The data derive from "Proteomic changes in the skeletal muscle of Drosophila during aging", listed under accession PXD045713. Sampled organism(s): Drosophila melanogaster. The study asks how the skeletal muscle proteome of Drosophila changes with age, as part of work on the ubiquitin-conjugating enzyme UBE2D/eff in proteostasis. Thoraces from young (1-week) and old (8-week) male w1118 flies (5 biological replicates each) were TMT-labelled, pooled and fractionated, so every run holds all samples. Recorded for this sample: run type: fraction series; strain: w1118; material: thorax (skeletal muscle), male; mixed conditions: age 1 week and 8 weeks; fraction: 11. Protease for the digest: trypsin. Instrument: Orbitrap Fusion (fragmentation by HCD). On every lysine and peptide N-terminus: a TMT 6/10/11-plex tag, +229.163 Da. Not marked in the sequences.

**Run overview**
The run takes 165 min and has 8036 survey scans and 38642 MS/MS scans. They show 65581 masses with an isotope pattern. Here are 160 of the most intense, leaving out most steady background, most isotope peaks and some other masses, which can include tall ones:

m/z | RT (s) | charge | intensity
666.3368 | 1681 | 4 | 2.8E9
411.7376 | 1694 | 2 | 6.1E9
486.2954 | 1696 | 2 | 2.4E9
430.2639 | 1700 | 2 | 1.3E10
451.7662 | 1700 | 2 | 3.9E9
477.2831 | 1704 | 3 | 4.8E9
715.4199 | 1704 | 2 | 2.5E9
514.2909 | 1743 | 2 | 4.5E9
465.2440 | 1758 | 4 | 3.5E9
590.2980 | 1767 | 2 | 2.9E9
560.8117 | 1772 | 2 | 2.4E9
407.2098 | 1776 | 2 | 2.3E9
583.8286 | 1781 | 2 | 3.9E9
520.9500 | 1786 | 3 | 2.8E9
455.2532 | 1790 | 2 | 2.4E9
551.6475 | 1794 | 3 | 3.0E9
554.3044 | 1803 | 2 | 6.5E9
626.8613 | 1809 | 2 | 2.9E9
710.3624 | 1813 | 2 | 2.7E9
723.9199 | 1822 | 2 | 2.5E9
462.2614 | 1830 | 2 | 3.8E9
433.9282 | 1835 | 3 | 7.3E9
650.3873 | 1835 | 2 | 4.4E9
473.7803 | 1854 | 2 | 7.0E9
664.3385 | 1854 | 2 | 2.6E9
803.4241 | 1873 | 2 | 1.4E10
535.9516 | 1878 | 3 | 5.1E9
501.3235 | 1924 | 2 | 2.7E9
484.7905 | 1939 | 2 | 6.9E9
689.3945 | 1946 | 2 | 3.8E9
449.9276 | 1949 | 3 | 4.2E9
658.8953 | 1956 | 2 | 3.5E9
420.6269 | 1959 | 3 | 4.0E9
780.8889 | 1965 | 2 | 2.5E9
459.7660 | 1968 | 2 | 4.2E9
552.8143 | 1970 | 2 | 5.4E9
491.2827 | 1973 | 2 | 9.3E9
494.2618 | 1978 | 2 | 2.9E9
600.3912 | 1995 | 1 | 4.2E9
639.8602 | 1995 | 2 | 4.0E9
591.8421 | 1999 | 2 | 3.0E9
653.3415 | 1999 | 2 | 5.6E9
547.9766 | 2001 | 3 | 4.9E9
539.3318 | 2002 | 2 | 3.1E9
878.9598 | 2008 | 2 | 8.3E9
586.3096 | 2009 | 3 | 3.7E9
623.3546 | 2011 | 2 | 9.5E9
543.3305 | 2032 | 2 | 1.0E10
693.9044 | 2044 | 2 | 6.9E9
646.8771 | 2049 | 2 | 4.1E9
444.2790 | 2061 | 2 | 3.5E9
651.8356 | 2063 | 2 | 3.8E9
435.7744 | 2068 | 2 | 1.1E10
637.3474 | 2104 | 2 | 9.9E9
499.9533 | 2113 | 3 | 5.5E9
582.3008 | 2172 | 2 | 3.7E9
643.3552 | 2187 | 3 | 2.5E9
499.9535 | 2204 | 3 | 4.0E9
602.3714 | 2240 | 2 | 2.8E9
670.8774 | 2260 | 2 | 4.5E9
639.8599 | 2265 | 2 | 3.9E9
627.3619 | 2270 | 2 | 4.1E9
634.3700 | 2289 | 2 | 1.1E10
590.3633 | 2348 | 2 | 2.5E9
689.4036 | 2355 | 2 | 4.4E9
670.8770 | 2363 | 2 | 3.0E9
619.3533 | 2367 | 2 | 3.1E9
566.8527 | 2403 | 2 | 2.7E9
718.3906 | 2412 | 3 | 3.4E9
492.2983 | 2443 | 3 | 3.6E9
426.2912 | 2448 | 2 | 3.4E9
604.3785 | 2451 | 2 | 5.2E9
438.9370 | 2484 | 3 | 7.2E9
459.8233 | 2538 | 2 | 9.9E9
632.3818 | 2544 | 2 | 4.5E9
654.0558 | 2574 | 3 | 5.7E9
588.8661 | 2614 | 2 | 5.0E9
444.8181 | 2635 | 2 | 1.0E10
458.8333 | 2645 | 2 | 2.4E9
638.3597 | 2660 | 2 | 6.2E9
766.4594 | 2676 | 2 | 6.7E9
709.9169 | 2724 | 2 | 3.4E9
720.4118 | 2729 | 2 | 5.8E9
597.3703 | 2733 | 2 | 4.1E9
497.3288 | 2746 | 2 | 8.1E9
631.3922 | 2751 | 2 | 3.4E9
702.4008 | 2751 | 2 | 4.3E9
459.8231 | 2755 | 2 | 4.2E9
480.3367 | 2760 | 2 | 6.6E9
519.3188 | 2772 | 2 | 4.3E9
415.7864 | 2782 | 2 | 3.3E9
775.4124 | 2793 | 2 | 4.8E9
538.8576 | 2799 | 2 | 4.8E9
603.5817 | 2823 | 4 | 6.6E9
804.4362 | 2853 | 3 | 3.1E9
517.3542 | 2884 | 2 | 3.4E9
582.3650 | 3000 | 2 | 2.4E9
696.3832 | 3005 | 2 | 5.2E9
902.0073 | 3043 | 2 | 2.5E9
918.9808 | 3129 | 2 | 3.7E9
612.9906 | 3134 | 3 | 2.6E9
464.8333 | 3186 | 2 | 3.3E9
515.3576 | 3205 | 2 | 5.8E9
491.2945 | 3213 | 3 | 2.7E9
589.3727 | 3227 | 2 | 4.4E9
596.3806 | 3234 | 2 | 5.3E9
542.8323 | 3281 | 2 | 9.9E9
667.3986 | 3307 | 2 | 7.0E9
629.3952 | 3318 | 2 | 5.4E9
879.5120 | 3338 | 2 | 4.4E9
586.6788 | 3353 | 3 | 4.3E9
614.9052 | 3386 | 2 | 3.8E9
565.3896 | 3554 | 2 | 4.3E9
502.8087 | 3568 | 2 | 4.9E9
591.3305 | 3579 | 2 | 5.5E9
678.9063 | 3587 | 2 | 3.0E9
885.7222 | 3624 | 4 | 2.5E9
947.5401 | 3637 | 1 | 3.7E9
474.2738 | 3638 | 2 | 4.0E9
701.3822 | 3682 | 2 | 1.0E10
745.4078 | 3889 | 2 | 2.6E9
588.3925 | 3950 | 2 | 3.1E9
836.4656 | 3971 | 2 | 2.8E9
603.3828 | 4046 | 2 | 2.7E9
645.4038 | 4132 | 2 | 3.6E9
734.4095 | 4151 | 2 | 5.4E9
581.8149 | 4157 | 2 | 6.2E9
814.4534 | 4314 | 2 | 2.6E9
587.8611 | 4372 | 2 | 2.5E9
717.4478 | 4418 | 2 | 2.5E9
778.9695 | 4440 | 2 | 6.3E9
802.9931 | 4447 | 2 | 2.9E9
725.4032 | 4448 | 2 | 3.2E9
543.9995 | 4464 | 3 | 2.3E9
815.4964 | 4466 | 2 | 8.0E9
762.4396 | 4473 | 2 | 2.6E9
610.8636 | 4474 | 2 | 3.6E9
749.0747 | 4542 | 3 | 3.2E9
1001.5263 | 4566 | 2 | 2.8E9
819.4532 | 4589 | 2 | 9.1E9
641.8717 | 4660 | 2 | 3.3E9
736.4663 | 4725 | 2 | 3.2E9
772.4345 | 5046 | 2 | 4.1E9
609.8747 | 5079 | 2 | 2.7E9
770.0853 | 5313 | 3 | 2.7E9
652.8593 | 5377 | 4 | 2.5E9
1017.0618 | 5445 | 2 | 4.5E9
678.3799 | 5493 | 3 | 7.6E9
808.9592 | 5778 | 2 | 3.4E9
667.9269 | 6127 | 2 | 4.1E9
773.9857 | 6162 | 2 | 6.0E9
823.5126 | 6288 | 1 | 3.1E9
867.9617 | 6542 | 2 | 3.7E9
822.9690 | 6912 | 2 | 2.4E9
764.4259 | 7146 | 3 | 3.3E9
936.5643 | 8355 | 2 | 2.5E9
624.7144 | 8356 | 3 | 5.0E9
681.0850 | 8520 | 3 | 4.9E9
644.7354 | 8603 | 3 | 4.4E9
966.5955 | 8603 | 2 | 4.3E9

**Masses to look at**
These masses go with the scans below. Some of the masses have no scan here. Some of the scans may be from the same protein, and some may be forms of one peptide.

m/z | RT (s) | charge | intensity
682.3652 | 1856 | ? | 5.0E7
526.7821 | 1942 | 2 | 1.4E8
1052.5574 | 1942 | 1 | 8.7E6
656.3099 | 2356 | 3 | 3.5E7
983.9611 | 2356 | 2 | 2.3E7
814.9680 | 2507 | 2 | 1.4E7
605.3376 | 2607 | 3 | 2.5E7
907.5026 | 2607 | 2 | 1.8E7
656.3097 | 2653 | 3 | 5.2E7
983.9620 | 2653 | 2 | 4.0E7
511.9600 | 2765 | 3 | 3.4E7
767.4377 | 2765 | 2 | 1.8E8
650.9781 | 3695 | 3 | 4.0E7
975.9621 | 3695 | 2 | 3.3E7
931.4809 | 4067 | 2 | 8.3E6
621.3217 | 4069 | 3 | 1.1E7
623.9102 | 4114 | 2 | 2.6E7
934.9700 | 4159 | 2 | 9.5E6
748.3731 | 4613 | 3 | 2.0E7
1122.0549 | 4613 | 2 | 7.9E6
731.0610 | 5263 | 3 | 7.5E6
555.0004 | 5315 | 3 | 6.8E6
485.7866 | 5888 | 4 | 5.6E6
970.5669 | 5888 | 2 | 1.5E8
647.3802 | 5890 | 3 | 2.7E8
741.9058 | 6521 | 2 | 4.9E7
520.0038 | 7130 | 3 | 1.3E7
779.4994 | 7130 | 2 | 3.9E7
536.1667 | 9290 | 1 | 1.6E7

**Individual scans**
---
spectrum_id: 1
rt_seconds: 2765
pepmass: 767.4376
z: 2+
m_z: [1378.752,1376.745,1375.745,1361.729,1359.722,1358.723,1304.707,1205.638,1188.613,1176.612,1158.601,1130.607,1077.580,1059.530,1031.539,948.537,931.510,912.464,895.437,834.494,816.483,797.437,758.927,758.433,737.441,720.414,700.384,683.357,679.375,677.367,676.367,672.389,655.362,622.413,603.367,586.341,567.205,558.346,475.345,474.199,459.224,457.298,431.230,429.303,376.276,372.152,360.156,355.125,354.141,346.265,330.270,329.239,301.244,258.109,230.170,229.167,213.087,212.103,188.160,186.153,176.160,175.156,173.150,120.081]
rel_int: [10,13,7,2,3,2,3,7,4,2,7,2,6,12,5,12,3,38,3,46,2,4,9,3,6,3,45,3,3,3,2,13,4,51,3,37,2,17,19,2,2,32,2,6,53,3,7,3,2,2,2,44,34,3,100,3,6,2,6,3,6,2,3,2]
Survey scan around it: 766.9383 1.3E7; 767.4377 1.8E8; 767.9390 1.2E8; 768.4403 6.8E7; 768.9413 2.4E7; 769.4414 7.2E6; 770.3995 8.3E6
Best match: VQENPDFVK
Confidence in the match: 0.99
Fragment assignments: {"230.17": "intact tag", "376.28": "y1", "622.41": "y3", "834.49": "y5", "700.38": "b4", "329.24": "b1", "912.46": "b6", "586.34": "b3", "301.24": "a1", "457.30": "b2", "475.35": "y2", "558.35": "a3", "672.39": "a4", "948.54": "y6", "1059.53": "b7", "758.93": "prec-17^2+", "1158.60": "b8", "360.16": "PDF internal", "1205.64": "y8", "213.09": "PD internal", "429.30": "a2", "1077.58": "y7", "737.44": "y4", "1031.54": "a7", "1188.61": "y8-17", "797.44": "b5", "372.15": "QEN internal", "931.51": "y6-17", "758.43": "prec-18^2+", "895.44": "b6-17", "683.36": "b4-17", "258.11": "QE internal", "720.41": "y4-17", "459.22": "PDFV internal", "474.20": "NPDF internal", "1130.61": "a8", "816.48": "y5-18", "212.10": "NP internal", "354.14": "QEN-18 internal", "120.08": "F immonium"}

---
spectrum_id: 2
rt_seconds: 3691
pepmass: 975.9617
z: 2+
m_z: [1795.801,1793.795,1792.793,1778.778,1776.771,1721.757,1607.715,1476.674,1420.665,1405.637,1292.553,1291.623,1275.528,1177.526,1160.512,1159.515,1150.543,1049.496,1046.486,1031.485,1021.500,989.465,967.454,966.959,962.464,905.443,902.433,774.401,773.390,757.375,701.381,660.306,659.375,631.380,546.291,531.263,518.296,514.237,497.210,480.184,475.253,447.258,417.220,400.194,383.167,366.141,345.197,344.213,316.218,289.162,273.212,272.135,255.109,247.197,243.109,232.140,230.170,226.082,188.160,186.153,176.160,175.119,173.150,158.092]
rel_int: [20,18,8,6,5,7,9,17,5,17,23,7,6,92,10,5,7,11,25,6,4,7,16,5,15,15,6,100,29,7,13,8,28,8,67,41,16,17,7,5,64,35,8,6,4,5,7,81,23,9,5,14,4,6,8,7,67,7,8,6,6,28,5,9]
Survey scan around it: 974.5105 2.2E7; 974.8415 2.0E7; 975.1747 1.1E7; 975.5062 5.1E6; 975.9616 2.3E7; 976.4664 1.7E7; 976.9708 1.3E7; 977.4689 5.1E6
Best match: NMALDMGSELENQNR
Confidence in the match: 0.99
Fragment assignments: {"774.40": "b5", "1177.53": "y10", "344.21": "b1", "230.17": "intact tag", "546.29": "b3", "475.25": "b2", "531.26": "y4", "447.26": "a2", "773.39": "y6", "175.12": "y1", "659.38": "b4", "1046.49": "y9", "316.22": "a1", "1292.55": "y11", "1476.67": "y13", "1405.64": "y12", "514.24": "y4-17", "518.30": "a3", "967.45": "prec-17^2+", "962.46": "b7", "905.44": "b6", "272.14": "y2-17", "1049.50": "b8", "1607.72": "y14", "289.16": "y2", "158.09": "y1-17", "243.11": "NQ internal", "417.22": "y3", "631.38": "a4", "660.31": "y5", "989.47": "y8", "1291.62": "b10", "757.38": "b5-17", "400.19": "y3-17", "1031.49": "b8-18", "902.43": "y7", "1275.53": "y11-17", "1420.67": "b11", "966.96": "prec-18^2+", "1159.52": "y10-18", "1021.50": "a8"}

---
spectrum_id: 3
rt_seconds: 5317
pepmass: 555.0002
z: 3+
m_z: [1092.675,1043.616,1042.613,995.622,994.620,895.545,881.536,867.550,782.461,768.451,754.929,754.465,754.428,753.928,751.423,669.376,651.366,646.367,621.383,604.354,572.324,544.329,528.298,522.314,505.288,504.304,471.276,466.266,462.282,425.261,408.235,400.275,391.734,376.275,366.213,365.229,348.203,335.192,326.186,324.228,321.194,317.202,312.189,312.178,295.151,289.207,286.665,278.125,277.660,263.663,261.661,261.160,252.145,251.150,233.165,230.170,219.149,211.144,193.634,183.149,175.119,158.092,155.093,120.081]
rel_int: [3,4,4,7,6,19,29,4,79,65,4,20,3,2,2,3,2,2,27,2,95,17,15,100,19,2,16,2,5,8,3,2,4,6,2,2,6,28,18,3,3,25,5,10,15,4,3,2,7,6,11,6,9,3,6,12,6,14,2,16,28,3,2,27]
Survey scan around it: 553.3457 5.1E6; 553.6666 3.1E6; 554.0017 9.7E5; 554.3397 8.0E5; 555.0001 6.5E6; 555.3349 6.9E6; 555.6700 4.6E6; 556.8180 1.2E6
Best match: SPGTPLIFVPLHR
Confidence in the match: 0.99
Fragment assignments: {"522.31": "y4", "572.32": "b4", "782.46": "b6", "768.45": "y6", "881.54": "y7", "175.12": "y1", "120.08": "F immonium", "621.38": "y5", "317.20": "b1", "754.47": "a6", "505.29": "y4-17", "895.55": "b7", "544.33": "a4", "183.15": "PL-28 internal", "471.28": "b3", "295.15": "y2-17", "211.14": "PL internal", "230.17": "intact tag", "261.66": "y4^2+", "312.18": "y2", "425.26": "y3", "995.62": "y8 iso1", "994.62": "y8", "261.16": "IF internal", "348.20": "PLH internal", "233.17": "IF-28 internal", "312.19": "TPL internal", "289.21": "a1", "1043.62": "b8 iso1", "1042.61": "b8", "867.55": "a7", "324.23": "PLI internal", "669.38": "b5", "408.24": "y3-17", "251.15": "LH internal", "158.09": "y1-17", "466.27": "PGTPL internal", "751.42": "y6-17", "651.37": "b5-18", "604.35": "y5-17", "504.30": "y4-18"}

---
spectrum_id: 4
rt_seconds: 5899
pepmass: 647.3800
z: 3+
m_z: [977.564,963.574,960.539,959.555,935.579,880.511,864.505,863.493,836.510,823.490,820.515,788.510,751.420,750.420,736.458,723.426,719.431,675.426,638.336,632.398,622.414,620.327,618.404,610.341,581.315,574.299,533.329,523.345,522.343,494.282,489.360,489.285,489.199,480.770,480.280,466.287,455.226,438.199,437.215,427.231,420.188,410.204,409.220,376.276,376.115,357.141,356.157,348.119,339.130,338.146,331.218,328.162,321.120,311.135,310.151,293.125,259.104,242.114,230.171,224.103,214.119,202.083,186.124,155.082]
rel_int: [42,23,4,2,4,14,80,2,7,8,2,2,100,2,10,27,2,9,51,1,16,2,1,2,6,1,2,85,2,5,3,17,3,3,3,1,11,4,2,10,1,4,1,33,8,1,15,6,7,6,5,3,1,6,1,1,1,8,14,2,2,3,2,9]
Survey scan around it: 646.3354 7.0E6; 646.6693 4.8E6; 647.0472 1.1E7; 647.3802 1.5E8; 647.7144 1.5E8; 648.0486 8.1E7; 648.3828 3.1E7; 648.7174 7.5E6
Best match: TYSGILVPGSNVFK
Confidence in the match: 0.99
Fragment assignments: {"751.42": "b5", "523.35": "y2", "864.51": "b6", "638.34": "b4", "977.56": "y7", "376.28": "y1", "723.43": "a5", "963.57": "b7", "489.29": "y7^2+", "622.41": "y3", "356.16": "PGSN internal", "230.17": "intact tag", "880.51": "y6", "455.23": "PGSNV internal", "736.46": "y4", "155.08": "PG internal", "823.49": "y5", "242.11": "PGS internal", "836.51": "a6", "581.32": "b3", "331.22": "b1", "494.28": "b2", "960.54": "y7-17", "935.58": "a7", "480.28": "y7-18^2+", "202.08": "SN internal", "480.77": "y7-17^2+", "224.10": "PGS-18 internal", "959.56": "y7-18", "214.12": "NV internal", "620.33": "b4-18", "186.12": "NV-28 internal", "610.34": "a4", "719.43": "y4-17", "466.29": "a2", "259.10": "GSN internal"}

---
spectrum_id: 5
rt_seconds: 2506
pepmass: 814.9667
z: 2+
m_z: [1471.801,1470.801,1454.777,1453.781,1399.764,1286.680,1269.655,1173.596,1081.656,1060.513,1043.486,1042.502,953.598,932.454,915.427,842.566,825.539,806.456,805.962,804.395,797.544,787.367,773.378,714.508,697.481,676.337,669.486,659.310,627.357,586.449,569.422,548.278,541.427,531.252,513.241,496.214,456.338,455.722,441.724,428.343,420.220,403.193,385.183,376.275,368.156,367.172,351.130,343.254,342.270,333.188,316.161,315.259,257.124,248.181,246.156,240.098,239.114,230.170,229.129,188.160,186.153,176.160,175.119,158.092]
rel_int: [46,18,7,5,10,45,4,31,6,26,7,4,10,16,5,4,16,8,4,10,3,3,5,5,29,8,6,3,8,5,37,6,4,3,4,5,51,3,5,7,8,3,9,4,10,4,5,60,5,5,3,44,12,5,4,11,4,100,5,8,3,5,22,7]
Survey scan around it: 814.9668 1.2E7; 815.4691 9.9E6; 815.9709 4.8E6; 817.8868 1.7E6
Best match: ILLQQQQQSSAR
Confidence in the match: 0.99
Fragment assignments: {"230.17": "intact tag", "343.25": "b1", "456.34": "b2", "1286.68": "y11", "315.26": "a1", "569.42": "b3", "1173.60": "y10", "697.48": "b4", "1060.51": "y9", "175.12": "y1", "825.54": "b5", "932.45": "y8", "257.12": "QQ internal", "953.60": "b6", "804.40": "y7", "385.18": "QQQ internal", "806.46": "prec-17^2+", "676.34": "y6", "420.22": "y4", "1043.49": "y9-17", "428.34": "a2", "158.09": "y1-17", "548.28": "y5", "1081.66": "b7", "669.49": "a4", "915.43": "y8-17", "229.13": "y2-17", "333.19": "y3", "246.16": "y2", "513.24": "QQQQ internal", "541.43": "a3", "1042.50": "y9-18", "805.96": "prec-18^2+", "1269.66": "y11-17", "403.19": "y4-17", "316.16": "y3-17", "659.31": "y6-17", "797.54": "a5", "531.25": "y5-17", "787.37": "y7-17"}

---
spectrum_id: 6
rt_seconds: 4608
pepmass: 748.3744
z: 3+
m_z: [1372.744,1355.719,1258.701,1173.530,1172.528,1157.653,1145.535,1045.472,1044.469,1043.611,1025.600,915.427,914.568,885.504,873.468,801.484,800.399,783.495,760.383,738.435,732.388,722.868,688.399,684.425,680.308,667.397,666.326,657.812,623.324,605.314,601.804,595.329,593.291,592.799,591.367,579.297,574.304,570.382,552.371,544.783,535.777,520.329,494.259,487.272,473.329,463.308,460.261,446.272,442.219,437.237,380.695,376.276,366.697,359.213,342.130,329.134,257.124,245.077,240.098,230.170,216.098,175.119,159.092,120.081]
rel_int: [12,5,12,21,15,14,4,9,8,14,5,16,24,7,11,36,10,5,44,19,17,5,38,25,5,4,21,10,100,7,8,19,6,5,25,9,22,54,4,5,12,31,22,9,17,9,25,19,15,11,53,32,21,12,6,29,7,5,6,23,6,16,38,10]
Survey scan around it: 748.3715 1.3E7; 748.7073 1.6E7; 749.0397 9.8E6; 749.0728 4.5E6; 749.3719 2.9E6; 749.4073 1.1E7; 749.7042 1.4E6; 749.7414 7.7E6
Best match: EQSPEDEQWFFAGSK
Confidence in the match: 0.99
Fragment assignments: {"159.09": "W immonium", "376.28": "y1", "520.33": "y3", "591.37": "y4", "230.17": "intact tag", "574.30": "b3", "1173.53": "b8 iso1", "738.44": "y5", "915.43": "b6", "1172.53": "b8", "359.21": "b1", "120.08": "F immonium", "800.40": "b5", "1045.47": "b7 iso1", "463.31": "y2", "487.27": "b2", "1044.47": "b7", "885.50": "y6", "216.10": "AGS internal", "342.13": "PED internal"}
Likely interfering peptide: ETYHLNTNELILETAVR, charge 3, m/z 749.07; its peaks: y1 175.12, y4 446.27, b2 460.26, b3 623.32, y6 688.40, b4 760.38, y7 801.48, b5 873.47, y8 914.57, y9 1043.61, y10 1157.65, y11 1258.70, y12 1372.74

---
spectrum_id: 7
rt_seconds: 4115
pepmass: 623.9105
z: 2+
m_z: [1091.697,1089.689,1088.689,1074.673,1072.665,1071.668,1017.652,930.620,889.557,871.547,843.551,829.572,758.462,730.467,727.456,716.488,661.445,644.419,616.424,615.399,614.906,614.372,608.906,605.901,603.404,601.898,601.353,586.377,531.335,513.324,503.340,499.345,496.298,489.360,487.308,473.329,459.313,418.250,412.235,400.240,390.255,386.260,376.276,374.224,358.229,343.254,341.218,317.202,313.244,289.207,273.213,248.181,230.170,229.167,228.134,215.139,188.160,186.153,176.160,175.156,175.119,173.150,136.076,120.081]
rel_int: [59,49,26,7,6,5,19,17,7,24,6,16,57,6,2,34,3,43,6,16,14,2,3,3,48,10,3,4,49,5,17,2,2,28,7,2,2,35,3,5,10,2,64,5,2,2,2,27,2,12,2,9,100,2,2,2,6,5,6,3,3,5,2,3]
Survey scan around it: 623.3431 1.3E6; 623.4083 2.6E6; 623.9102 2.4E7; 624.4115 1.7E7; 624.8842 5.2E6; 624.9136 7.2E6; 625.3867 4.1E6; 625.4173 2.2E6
Best match: STLLNIK
Confidence in the match: 0.99
Fragment assignments: {"230.17": "intact tag", "376.28": "y1", "758.46": "b5", "531.34": "b3", "603.40": "y3", "644.42": "b4", "418.25": "b2", "716.49": "y4", "489.36": "y2", "317.20": "b1", "871.55": "b6", "930.62": "y6", "503.34": "a3", "615.40": "prec-17^2+", "829.57": "y5", "614.91": "prec-18^2+", "289.21": "a1", "390.26": "a2", "843.55": "a6", "730.47": "a5", "616.42": "a4", "513.32": "b3-18", "400.24": "b2-18", "586.38": "y3-17", "228.13": "LN internal", "341.22": "LLN internal", "215.14": "TL internal"}

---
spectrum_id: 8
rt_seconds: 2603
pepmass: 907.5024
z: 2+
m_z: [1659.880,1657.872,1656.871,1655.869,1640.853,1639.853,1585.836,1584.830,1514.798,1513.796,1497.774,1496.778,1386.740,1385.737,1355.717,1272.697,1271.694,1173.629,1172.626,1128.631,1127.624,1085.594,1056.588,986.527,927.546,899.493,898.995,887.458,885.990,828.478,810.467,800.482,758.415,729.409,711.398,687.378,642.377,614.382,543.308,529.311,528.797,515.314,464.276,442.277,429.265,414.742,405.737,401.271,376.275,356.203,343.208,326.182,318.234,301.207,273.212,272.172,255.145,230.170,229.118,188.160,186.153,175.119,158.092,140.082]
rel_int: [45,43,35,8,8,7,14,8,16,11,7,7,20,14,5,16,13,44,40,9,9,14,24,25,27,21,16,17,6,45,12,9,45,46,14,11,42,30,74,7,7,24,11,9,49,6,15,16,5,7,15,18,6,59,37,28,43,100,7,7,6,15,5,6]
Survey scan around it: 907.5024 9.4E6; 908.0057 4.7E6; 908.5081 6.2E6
Best match: AQNVSVVEAGTSVAPR
Confidence in the match: 0.99
Fragment assignments: {"230.17": "intact tag", "543.31": "b3", "301.21": "b1", "429.27": "b2", "729.41": "b5", "758.42": "y8", "828.48": "b6", "1173.63": "y12 iso1", "255.15": "y2-17", "642.38": "b4", "1172.63": "y12", "273.21": "a1", "614.38": "a4", "272.17": "y2", "927.55": "b7", "986.53": "y10", "1056.59": "b8", "515.31": "a3", "899.49": "prec-17^2+ iso1", "1386.74": "y14 iso1", "326.18": "y3-17", "887.46": "y9", "899.00": "prec-17^2+", "1514.80": "y15 iso1", "401.27": "a2", "1272.70": "y13 iso1", "175.12": "y1", "343.21": "y3", "1385.74": "y14", "1085.59": "y11", "711.40": "b5-18", "1271.69": "y13", "810.47": "b6-18", "687.38": "y7", "1513.80": "y15", "1128.63": "b9 iso1", "1127.62": "b9", "442.28": "y4", "800.48": "a6", "229.12": "VE internal", "1497.77": "y15-17 iso1", "1496.78": "y15-17", "529.31": "y5", "158.09": "y1-17"}

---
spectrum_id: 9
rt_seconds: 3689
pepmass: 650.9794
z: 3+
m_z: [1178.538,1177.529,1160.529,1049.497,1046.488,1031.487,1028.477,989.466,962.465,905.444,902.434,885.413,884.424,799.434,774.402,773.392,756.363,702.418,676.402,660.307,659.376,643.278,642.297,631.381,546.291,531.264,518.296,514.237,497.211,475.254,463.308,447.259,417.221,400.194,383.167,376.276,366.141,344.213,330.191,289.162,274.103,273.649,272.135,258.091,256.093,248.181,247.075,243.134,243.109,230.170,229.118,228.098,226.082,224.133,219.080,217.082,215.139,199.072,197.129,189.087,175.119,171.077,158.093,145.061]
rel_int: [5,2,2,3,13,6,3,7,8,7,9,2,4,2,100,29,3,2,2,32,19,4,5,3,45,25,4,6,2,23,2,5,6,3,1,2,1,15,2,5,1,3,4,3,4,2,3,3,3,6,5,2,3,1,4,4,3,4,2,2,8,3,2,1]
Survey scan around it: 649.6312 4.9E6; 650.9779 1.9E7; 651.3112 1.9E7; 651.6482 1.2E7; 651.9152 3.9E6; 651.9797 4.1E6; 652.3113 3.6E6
The same neutral mass as scan 2, at another charge and at about the same time. Recurring here: scan 2's y3, y4, y5, y6, y7, y8, y9 and y10.
Best match: NMALDMGSELENQNR
Confidence in the match: 0.99
Fragment assignments: {"774.40": "b5", "546.29": "b3", "660.31": "y5", "773.39": "y6", "531.26": "y4", "475.25": "b2", "659.38": "b4", "344.21": "b1", "1046.49": "y9", "902.43": "y7", "962.47": "b7", "175.12": "y1", "989.47": "y8", "905.44": "b6", "230.17": "intact tag", "514.24": "y4-17", "1031.49": "b8-18", "417.22": "y3", "289.16": "y2", "447.26": "a2", "229.12": "LD internal", "642.30": "y5-18", "1178.54": "b9", "518.30": "a3", "643.28": "y5-17", "272.14": "y2-17", "256.09": "GSE-18 internal", "219.08": "DM-28 internal", "217.08": "SE internal", "884.42": "y7-18", "199.07": "SE-18 internal", "1028.48": "y9-18", "400.19": "y3-17", "215.14": "EL-28 internal", "1049.50": "b8", "756.36": "y6-17", "243.11": "NQ internal", "243.13": "EL internal", "631.38": "a4", "247.08": "DM internal", "1177.53": "y10", "189.09": "SE-28 internal", "158.09": "y1-17", "1160.53": "b9-18", "885.41": "y7-17", "274.10": "GSE internal", "145.06": "GS internal"}

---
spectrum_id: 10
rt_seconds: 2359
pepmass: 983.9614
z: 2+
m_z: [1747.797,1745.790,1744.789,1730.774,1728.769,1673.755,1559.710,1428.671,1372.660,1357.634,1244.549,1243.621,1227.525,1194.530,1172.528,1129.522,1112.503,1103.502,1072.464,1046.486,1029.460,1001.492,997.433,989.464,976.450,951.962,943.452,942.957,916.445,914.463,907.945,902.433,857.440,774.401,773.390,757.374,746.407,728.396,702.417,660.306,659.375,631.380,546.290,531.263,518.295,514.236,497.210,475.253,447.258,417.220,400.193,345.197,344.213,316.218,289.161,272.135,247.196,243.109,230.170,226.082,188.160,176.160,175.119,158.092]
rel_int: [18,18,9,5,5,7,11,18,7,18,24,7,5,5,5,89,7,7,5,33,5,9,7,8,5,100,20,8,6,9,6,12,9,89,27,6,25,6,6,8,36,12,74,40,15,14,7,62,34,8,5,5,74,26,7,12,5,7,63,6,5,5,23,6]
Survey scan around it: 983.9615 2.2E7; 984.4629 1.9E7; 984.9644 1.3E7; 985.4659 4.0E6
Relative to scan 9, this peptide measures about 15.99 Da heavier. The peaks in common include scan 9's y2, y3, y4, y5, y6, y7, y8 and y9. Shifted by that mass: that scan's b9 to 1194.53.
Best match: NMALDM[Oxidation]GSELENQNR
Confidence in the match: 0.99
Fragment assignments: {"951.96": "prec-64^2+", "1129.52": "y10-64", "774.40": "b5", "344.21": "b1", "546.29": "b3", "230.17": "intact tag", "475.25": "b2", "531.26": "y4", "659.38": "b4", "447.26": "a2", "1046.49": "y9", "773.39": "y6", "316.22": "a1", "746.41": "a5", "1244.55": "y11-64", "175.12": "y1", "1428.67": "y13-64", "1357.63": "y12-64", "518.30": "a3", "514.24": "y4-17", "631.38": "a4", "902.43": "y7", "272.14": "y2-17", "1559.71": "y14-64", "857.44": "b6-64", "1001.49": "b8-64", "914.46": "b7-64", "989.46": "y8", "417.22": "y3", "660.31": "y5", "289.16": "y2", "1243.62": "b10-64", "1372.66": "b11-64", "243.11": "NQ internal", "158.09": "y1-17", "757.37": "b5-17", "400.19": "y3-17", "1194.53": "b9", "1029.46": "y9-17"}

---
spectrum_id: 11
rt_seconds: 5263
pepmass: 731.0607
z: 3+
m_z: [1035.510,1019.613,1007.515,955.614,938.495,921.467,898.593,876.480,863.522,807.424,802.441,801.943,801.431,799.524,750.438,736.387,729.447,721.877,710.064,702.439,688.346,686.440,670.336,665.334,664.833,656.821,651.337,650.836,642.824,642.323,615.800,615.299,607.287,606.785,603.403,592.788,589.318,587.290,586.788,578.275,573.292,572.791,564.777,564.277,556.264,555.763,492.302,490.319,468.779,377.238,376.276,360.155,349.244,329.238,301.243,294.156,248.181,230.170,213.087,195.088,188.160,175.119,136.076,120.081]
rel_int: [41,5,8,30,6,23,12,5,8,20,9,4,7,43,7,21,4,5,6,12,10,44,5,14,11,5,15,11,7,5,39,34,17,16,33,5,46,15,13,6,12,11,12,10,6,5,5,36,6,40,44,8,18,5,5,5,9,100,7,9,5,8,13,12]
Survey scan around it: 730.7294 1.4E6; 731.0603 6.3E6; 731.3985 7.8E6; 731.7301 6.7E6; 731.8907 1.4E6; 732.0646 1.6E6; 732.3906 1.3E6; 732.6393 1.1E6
Best match: FPDFANNHGVLM[Oxidation]LNK
Confidence in the match: 0.99
Fragment assignments: {"230.17": "intact tag", "589.32": "b3", "686.44": "y4-64", "376.28": "y1", "799.52": "y5-64", "1035.51": "b7", "377.24": "b1", "615.80": "b9^2+ iso1", "490.32": "y2", "615.30": "b9^2+", "603.40": "y3", "955.61": "y7-64", "921.47": "b6", "736.39": "b4", "807.42": "b5", "349.24": "a1", "607.29": "b9-17^2+ iso1", "606.79": "b9-17^2+", "587.29": "b8^2+ iso1", "665.33": "b10^2+ iso1", "586.79": "b8^2+", "120.08": "F immonium", "898.59": "y6-64", "664.83": "b10^2+", "195.09": "HG internal", "360.16": "PDF internal", "1007.52": "a7", "863.52": "y5", "750.44": "y4", "213.09": "PD internal", "578.28": "b8-17^2+", "1019.61": "y7", "294.16": "HGV internal"}

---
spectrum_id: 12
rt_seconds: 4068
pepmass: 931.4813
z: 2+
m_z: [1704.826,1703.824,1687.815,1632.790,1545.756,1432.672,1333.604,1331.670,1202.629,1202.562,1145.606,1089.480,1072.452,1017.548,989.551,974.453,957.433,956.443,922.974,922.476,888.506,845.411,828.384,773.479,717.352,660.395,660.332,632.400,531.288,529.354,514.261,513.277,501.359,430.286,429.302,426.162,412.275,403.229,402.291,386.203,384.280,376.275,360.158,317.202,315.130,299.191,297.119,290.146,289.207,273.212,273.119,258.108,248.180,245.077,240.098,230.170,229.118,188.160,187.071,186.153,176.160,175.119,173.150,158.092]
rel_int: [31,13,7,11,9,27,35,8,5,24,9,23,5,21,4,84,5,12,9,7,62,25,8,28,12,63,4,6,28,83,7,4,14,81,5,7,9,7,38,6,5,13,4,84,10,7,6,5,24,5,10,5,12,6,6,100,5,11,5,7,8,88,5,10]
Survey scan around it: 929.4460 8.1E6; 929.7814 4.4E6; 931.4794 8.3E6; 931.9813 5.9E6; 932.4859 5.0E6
Best match: SIVMLDEQGEQLDR
Confidence in the match: 0.99
Fragment assignments: {"230.17": "intact tag", "175.12": "y1", "974.45": "y8", "317.20": "b1", "529.35": "b3", "430.29": "b2", "660.40": "b4", "888.51": "b6", "402.29": "a2", "1333.60": "y11", "531.29": "y4", "773.48": "b5", "1432.67": "y12", "845.41": "y7", "1202.56": "y10", "289.21": "a1", "1089.48": "y9", "1017.55": "b7", "501.36": "a3", "956.44": "y8-18", "717.35": "y6", "158.09": "y1-17", "273.12": "y2-17", "315.13": "EQG internal", "1145.61": "b8", "1545.76": "y13", "922.97": "prec-17^2+", "412.28": "b2-18", "1331.67": "b10", "828.38": "y7-17", "403.23": "y3", "514.26": "y4-17", "922.48": "prec-18^2+", "632.40": "a4", "297.12": "EQG-18 internal", "386.20": "y3-17", "245.08": "DE internal", "240.10": "EQ-18 internal", "290.15": "y2", "1072.45": "y9-17", "187.07": "GE internal", "957.43": "y8-17", "1202.63": "b9", "258.11": "EQ internal", "229.12": "LD internal", "360.16": "MLD internal", "513.28": "y4-18", "660.33": "y5", "989.55": "a7"}

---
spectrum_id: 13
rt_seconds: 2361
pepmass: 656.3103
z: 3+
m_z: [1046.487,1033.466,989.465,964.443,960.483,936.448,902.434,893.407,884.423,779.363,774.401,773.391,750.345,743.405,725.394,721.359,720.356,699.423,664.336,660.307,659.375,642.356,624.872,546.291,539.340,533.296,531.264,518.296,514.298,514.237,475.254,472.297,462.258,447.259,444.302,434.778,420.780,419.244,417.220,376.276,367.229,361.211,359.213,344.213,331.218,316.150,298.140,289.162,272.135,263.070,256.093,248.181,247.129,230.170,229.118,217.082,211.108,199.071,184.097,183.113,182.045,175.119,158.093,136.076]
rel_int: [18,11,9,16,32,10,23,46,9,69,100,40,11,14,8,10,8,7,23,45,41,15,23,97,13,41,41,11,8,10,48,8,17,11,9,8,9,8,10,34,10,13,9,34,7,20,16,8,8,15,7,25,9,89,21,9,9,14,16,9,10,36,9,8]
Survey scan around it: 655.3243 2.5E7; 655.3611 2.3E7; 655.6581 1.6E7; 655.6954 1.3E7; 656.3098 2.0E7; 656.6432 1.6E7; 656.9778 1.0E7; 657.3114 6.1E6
Same neutral mass as scan 10, in a different charge state and at about the same time. Shared peaks include scan 10's y2, y3, y4, y5, y6, y7, y8 and y9.
Best match: NMALDM[Oxidation]GSELENQNR
Confidence in the match: 0.99
Fragment assignments: {"774.40": "b5", "546.29": "b3", "230.17": "intact tag", "475.25": "b2", "660.31": "y5", "531.26": "y4", "659.38": "b4", "773.39": "y6", "175.12": "y1", "344.21": "b1", "902.43": "y7", "229.12": "LD internal", "1046.49": "y9", "263.07": "DM[Oxidation] internal", "199.07": "SE-18 internal", "447.26": "a2", "518.30": "a3", "514.24": "y4-17", "417.22": "y3", "989.47": "y8", "217.08": "SE internal", "158.09": "y1-17", "884.42": "y7-18", "272.14": "y2-17", "289.16": "y2"}

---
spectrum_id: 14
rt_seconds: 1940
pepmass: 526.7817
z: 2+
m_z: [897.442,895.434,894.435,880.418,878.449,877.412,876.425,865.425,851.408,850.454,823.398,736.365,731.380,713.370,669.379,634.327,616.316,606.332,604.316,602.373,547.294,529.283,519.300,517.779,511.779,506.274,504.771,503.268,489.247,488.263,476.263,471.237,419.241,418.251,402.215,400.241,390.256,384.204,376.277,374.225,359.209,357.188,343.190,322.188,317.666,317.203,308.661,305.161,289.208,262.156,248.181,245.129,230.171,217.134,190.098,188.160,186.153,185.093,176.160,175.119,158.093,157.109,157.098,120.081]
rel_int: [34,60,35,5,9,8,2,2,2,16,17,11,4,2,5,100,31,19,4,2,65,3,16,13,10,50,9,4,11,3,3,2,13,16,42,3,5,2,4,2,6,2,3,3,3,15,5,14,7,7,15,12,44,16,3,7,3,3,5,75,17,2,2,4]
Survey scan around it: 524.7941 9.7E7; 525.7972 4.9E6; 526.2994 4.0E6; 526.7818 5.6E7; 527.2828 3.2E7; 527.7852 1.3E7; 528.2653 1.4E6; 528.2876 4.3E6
Best match: STESPFR
Confidence in the match: 0.99
Fragment assignments: {"634.33": "b4", "175.12": "y1", "547.29": "b3", "506.27": "y4", "230.17": "intact tag", "402.22": "y3-17", "616.32": "b4-18", "606.33": "a4", "158.09": "y1-17", "519.30": "a3", "850.45": "a6", "418.25": "b2", "317.20": "b1", "305.16": "y2-17", "517.78": "prec-18^2+", "419.24": "y3", "245.13": "y4-17^2+", "489.25": "y4-17", "736.37": "y6", "878.45": "b6", "289.21": "a1", "390.26": "a2", "120.08": "F immonium", "731.38": "b5", "529.28": "b3-18", "322.19": "y2", "185.09": "SP internal", "488.26": "y4-18", "400.24": "b2-18", "157.11": "y1-18", "157.10": "SP-28 internal", "713.37": "b5-18"}

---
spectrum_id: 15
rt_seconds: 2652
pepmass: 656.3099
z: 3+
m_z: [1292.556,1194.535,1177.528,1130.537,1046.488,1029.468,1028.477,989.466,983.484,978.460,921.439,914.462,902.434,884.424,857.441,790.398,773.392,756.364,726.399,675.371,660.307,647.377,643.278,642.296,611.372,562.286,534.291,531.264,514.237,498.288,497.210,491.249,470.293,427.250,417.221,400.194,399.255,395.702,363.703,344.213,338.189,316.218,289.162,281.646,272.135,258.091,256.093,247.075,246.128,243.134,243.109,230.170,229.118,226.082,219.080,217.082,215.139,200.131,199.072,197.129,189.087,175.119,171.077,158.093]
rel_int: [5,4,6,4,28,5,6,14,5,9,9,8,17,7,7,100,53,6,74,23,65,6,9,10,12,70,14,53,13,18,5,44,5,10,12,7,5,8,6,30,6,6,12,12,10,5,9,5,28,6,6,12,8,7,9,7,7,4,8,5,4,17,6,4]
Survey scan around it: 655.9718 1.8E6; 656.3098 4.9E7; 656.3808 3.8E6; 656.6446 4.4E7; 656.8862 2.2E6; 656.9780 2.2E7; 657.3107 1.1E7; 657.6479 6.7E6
The same neutral mass as scan 10, in a different charge state, but 5 min later. A modification may sit on another residue here, which would move the fragments between the two sites. Shared peaks include that scan's y2, y3, y4, y5, y6, y7, y8 and y9.
Best match: NM[Oxidation]ALDMGSELENQNR
Confidence in the match: 0.99
Fragment assignments: {"790.40": "b5", "726.40": "b5-64", "562.29": "b3", "660.31": "y5", "531.26": "y4", "773.39": "y6", "491.25": "b2", "344.21": "b1", "1046.49": "y9", "675.37": "b4", "498.29": "b3-64", "902.43": "y7", "175.12": "y1", "989.47": "y8", "534.29": "a3", "514.24": "y4-17", "230.17": "intact tag", "611.37": "b4-64", "289.16": "y2", "417.22": "y3", "642.30": "y5-18", "427.25": "b2-64", "272.14": "y2-17", "921.44": "b6", "219.08": "M[Oxidation]A internal", "978.46": "b7", "643.28": "y5-17", "229.12": "LD internal", "914.46": "b7-64", "199.07": "SE-18 internal", "884.42": "y7-18", "217.08": "SE internal", "857.44": "b6-64", "400.19": "y3-17", "215.14": "EL-28 internal", "1177.53": "y10", "243.11": "NQ internal", "316.22": "a1", "756.36": "y6-17", "1028.48": "y9-18", "647.38": "a4", "243.13": "EL internal", "247.08": "DM internal", "1029.47": "y9-17", "1292.56": "y11", "1194.54": "b9", "1130.54": "b9-64", "158.09": "y1-17", "189.09": "SE-28 internal"}

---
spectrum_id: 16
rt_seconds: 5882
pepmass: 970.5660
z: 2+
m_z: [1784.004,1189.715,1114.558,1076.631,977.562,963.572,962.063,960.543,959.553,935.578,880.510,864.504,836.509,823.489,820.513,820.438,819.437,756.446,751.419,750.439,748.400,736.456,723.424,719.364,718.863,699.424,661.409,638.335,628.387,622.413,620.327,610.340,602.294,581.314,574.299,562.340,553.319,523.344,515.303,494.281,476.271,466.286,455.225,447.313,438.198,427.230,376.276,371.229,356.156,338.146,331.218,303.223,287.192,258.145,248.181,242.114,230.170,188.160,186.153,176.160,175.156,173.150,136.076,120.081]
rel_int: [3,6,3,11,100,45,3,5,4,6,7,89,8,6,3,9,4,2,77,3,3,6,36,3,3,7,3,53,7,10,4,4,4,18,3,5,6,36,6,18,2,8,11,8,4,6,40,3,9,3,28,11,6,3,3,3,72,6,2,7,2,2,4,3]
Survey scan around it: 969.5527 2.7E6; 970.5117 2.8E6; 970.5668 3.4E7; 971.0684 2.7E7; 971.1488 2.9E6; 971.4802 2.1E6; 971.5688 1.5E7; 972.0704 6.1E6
The same neutral mass as scan 4, in a different charge state and at about the same time. Recurring here: that scan's b7, y1, y2, y3, y4, y5, y6 and y7.
Best match: TYSGILVPGSNVFK
Confidence in the match: 0.99
Fragment assignments: {"977.56": "y7", "864.50": "b6", "751.42": "b5", "230.17": "intact tag", "638.34": "b4", "963.57": "b7", "376.28": "y1", "523.34": "y2", "723.42": "a5", "331.22": "b1", "581.31": "b3", "494.28": "b2", "1076.63": "y8", "303.22": "a1", "455.23": "PGSNV internal", "622.41": "y3", "356.16": "PGSN internal", "836.51": "a6", "466.29": "a2", "880.51": "y6", "935.58": "a7", "736.46": "y4", "1189.72": "y9", "823.49": "y5", "553.32": "a3", "960.54": "y7-17", "136.08": "Y immonium", "620.33": "b4-18", "959.55": "y7-18", "610.34": "a4", "602.29": "PGSNVF internal", "120.08": "F immonium", "258.15": "SGI internal", "371.23": "SGIL internal", "242.11": "PGS internal", "476.27": "b2-18"}

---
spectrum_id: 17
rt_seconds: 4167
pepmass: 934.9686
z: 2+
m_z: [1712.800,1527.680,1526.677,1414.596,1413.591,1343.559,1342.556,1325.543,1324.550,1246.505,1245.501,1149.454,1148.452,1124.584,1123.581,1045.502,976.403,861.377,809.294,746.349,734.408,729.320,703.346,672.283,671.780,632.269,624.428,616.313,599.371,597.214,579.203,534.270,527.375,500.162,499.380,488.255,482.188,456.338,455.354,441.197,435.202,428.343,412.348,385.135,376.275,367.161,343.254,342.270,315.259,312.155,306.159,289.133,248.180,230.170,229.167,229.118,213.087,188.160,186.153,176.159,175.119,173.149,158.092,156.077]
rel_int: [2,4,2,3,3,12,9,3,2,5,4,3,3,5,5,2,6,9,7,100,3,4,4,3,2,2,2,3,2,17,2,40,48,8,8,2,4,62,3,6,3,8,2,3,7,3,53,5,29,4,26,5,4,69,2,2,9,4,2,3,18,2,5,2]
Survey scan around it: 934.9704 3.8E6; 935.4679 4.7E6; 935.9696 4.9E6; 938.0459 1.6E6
Best match: ILAPPGDDDPDVEMR
Confidence in the match: 0.99
Fragment assignments: {"746.35": "y6", "230.17": "intact tag", "456.34": "b2", "343.25": "b1", "527.38": "b3", "534.27": "y4", "315.26": "a1", "306.16": "y2", "175.12": "y1", "597.21": "PPGDDD internal", "1343.56": "y12 iso1", "861.38": "y7", "213.09": "DP internal", "1342.56": "y12", "499.38": "a3", "500.16": "PGDDD internal", "428.34": "a2", "976.40": "y8", "441.20": "PDVE internal", "289.13": "y2-17", "1246.51": "y11 iso1", "1124.58": "b9 iso1", "158.09": "y1-17", "1123.58": "b9", "482.19": "PPGDD internal", "1527.68": "y14 iso1", "312.16": "PDV internal", "1245.50": "y11", "729.32": "y6-17", "1414.60": "y13 iso1", "1149.45": "y10 iso1", "1148.45": "y10", "672.28": "y12^2+ iso1", "367.16": "PPGD internal", "385.14": "PGDD internal", "435.20": "y3", "1413.59": "y13", "1526.68": "y14", "632.27": "y5-17", "229.12": "VE internal", "1324.55": "y12-18", "671.78": "y12^2+", "624.43": "b4"}

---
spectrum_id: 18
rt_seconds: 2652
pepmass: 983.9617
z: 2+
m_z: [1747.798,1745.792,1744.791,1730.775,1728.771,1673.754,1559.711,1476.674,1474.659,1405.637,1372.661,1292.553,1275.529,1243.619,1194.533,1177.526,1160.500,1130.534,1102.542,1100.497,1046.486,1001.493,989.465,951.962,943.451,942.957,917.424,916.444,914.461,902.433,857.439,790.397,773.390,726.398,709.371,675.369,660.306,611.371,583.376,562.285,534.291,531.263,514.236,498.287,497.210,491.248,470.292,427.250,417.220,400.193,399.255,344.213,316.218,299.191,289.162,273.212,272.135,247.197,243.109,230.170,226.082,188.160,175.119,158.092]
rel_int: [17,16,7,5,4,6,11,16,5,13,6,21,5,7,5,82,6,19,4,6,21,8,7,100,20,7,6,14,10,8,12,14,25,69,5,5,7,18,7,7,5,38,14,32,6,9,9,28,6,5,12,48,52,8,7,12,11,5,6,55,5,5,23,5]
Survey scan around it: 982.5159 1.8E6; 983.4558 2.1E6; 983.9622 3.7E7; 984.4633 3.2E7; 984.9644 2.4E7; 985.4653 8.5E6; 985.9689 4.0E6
Same neutral mass as scan 13, at another charge, but 5 min later. A modification may sit on another residue here, which would move the fragments between the two sites. Recurring here: that scan's y2, y3, y4, y5, y6, y7, y8 and y9.
Best match: NM[Oxidation]ALDMGSELENQNR
Confidence in the match: 0.99
Fragment assignments: {"951.96": "prec-64^2+", "1177.53": "y10", "726.40": "b5-64", "230.17": "intact tag", "316.22": "a1", "344.21": "b1", "531.26": "y4", "498.29": "b3-64", "427.25": "b2-64", "773.39": "y6", "175.12": "y1", "1046.49": "y9", "1292.55": "y11", "1130.53": "b9-64", "611.37": "b4-64", "1476.67": "y13", "514.24": "y4-17", "790.40": "b5", "1405.64": "y12", "857.44": "b6-64", "272.14": "y2-17", "1559.71": "y14-64", "914.46": "b7-64", "491.25": "b2", "902.43": "y7", "1001.49": "b8-64", "989.47": "y8", "660.31": "y5", "562.29": "b3", "1243.62": "b10-64", "289.16": "y2", "417.22": "y3", "1160.50": "y10-17", "243.11": "NQ internal", "1372.66": "b11-64", "158.09": "y1-17", "675.37": "b4", "1275.53": "y11-17", "400.19": "y3-17", "1194.53": "b9", "534.29": "a3"}

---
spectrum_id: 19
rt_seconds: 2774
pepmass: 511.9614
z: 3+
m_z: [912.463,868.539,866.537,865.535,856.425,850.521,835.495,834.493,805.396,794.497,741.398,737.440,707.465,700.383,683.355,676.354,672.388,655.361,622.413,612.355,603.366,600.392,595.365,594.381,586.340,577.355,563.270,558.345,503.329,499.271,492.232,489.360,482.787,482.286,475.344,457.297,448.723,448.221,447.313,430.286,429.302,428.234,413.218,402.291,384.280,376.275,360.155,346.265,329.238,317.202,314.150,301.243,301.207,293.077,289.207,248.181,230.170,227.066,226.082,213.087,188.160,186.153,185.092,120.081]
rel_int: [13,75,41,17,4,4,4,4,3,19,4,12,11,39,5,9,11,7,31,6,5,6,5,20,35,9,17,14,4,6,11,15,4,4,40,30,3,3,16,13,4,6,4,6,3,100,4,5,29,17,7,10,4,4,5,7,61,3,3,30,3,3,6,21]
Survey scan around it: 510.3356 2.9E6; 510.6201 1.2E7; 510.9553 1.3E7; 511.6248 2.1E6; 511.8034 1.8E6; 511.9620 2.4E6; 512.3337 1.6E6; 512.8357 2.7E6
The same neutral mass as scan 1, at another charge and at about the same time. Shared peaks include scan 1's b3, b4, b6, y1, y2, y3, y4 and y5.
Best match: VQENPDFVK
Confidence in the match: 0.99
Fragment assignments: {"376.28": "y1", "230.17": "intact tag", "475.34": "y2", "700.38": "b4", "586.34": "b3", "622.41": "y3", "213.09": "PD internal", "457.30": "b2", "329.24": "b1", "120.08": "F immonium", "558.35": "a3", "912.46": "b6", "737.44": "y4", "672.39": "a4", "301.24": "a1", "185.09": "PD-28 internal", "683.36": "b4-17", "835.50": "y5 iso1", "429.30": "a2", "834.49": "y5", "360.16": "PDF internal"}

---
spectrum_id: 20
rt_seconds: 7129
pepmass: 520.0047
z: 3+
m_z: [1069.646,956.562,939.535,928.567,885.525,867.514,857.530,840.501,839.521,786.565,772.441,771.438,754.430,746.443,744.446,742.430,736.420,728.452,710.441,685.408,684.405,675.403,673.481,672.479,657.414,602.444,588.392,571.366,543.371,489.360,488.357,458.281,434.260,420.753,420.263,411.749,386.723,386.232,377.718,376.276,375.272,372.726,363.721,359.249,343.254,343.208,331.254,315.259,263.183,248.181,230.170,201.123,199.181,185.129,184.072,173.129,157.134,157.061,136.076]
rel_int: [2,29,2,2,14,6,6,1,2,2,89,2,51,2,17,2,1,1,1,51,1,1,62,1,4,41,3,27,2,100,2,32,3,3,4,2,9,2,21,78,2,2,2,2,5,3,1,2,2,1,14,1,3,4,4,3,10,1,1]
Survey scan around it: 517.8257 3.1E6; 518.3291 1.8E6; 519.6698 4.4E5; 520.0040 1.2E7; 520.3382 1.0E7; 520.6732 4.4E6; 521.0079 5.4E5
Best match: LDLNSIAILK
Confidence in the match: 0.99
Fragment assignments: {"489.36": "y2", "772.44": "b5", "376.28": "y1", "673.48": "y4", "685.41": "b4", "754.43": "b5-18", "602.44": "y3", "458.28": "b2", "956.56": "b7", "571.37": "b3", "744.45": "a5", "230.17": "intact tag", "885.53": "b6", "157.13": "IA-28 internal", "857.53": "a6", "867.51": "b6-18", "343.25": "b1", "185.13": "IA internal", "657.41": "a4", "173.13": "SI-28 internal", "543.37": "a3", "315.26": "a1", "1069.65": "b8", "786.57": "y5", "928.57": "a7", "359.25": "y1-17", "939.54": "b7-17", "201.12": "SI internal"}

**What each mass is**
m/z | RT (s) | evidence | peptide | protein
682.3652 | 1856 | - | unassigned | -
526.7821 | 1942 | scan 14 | STESPFR | Uncharacterized protein, isoform G (A8DYZ9)
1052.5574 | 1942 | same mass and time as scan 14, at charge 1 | STESPFR | Uncharacterized protein, isoform G (A8DYZ9)
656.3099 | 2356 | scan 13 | NMALDM[Oxidation]GSELENQNR | Snap25 (or a close relative)
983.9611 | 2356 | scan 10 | NMALDM[Oxidation]GSELENQNR | Snap25 (or a close relative)
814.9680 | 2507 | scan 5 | ILLQQQQQSSAR | Uncharacterized protein, isoform G (A8DYZ9)
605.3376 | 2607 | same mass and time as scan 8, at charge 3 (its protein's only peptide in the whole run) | AQNVSVVEAGTSVAPR | Nak (rests on one peptide)
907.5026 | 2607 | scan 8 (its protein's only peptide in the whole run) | AQNVSVVEAGTSVAPR | Nak (rests on one peptide)
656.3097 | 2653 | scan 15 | NM[Oxidation]ALDMGSELENQNR | Snap25 (or a close relative)
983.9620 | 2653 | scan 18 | NM[Oxidation]ALDMGSELENQNR | Snap25 (or a close relative)
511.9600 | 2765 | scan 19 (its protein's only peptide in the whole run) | VQENPDFVK | SelT (rests on one peptide)
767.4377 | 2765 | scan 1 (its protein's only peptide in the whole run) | VQENPDFVK | SelT (rests on one peptide)
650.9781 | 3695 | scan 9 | NMALDMGSELENQNR | Snap25 (or a close relative)
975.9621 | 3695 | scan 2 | NMALDMGSELENQNR | Snap25 (or a close relative)
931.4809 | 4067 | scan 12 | SIVMLDEQGEQLDR | Snap25
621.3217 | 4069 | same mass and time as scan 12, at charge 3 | SIVMLDEQGEQLDR | Snap25
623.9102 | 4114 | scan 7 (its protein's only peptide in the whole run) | STLLNIK | GlcAT-I (rests on one peptide)
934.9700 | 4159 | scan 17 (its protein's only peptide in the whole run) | ILAPPGDDDPDVEMR | pot (rests on one peptide)
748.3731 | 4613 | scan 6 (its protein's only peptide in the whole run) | EQSPEDEQWFFAGSK | Gmer (rests on one peptide)
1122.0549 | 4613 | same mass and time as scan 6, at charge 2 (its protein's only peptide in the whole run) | EQSPEDEQWFFAGSK | Gmer (rests on one peptide)
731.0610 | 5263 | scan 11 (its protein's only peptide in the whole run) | FPDFANNHGVLM[Oxidation]LNK | AT17348p (Q29QC9) (rests on one peptide)
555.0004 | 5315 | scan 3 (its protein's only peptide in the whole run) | SPGTPLIFVPLHR | mino (rests on one peptide)
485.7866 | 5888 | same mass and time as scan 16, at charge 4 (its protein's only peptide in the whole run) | TYSGILVPGSNVFK | FI20725p1 (I7CDY4) (rests on one peptide)
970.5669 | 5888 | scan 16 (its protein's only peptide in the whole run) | TYSGILVPGSNVFK | FI20725p1 (I7CDY4) (rests on one peptide)
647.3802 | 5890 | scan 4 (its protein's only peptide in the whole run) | TYSGILVPGSNVFK | FI20725p1 (I7CDY4) (rests on one peptide)
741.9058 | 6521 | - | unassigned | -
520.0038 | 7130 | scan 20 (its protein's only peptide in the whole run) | LDLNSIAILK | dNAT1 (rests on one peptide)
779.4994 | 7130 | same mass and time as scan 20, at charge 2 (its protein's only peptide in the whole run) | LDLNSIAILK | dNAT1 (rests on one peptide)
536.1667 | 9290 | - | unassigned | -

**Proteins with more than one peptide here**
- Scans 2, 9, 10, 12, 13, 15 and 18: 2 peptides of Isoform C of Synaptosomal-associated protein 25 (Snap25, P36975-3). These scans cover residues 53-66 and 170-184 of its 212 residues. 1 of the peptides could also come from a close relative.
- Scans 5 and 14: 2 peptides of Uncharacterized protein, isoform G (Dmel\CG44085, A8DYZ9). These scans cover residues 328-334 and 523-534 of its 942 residues.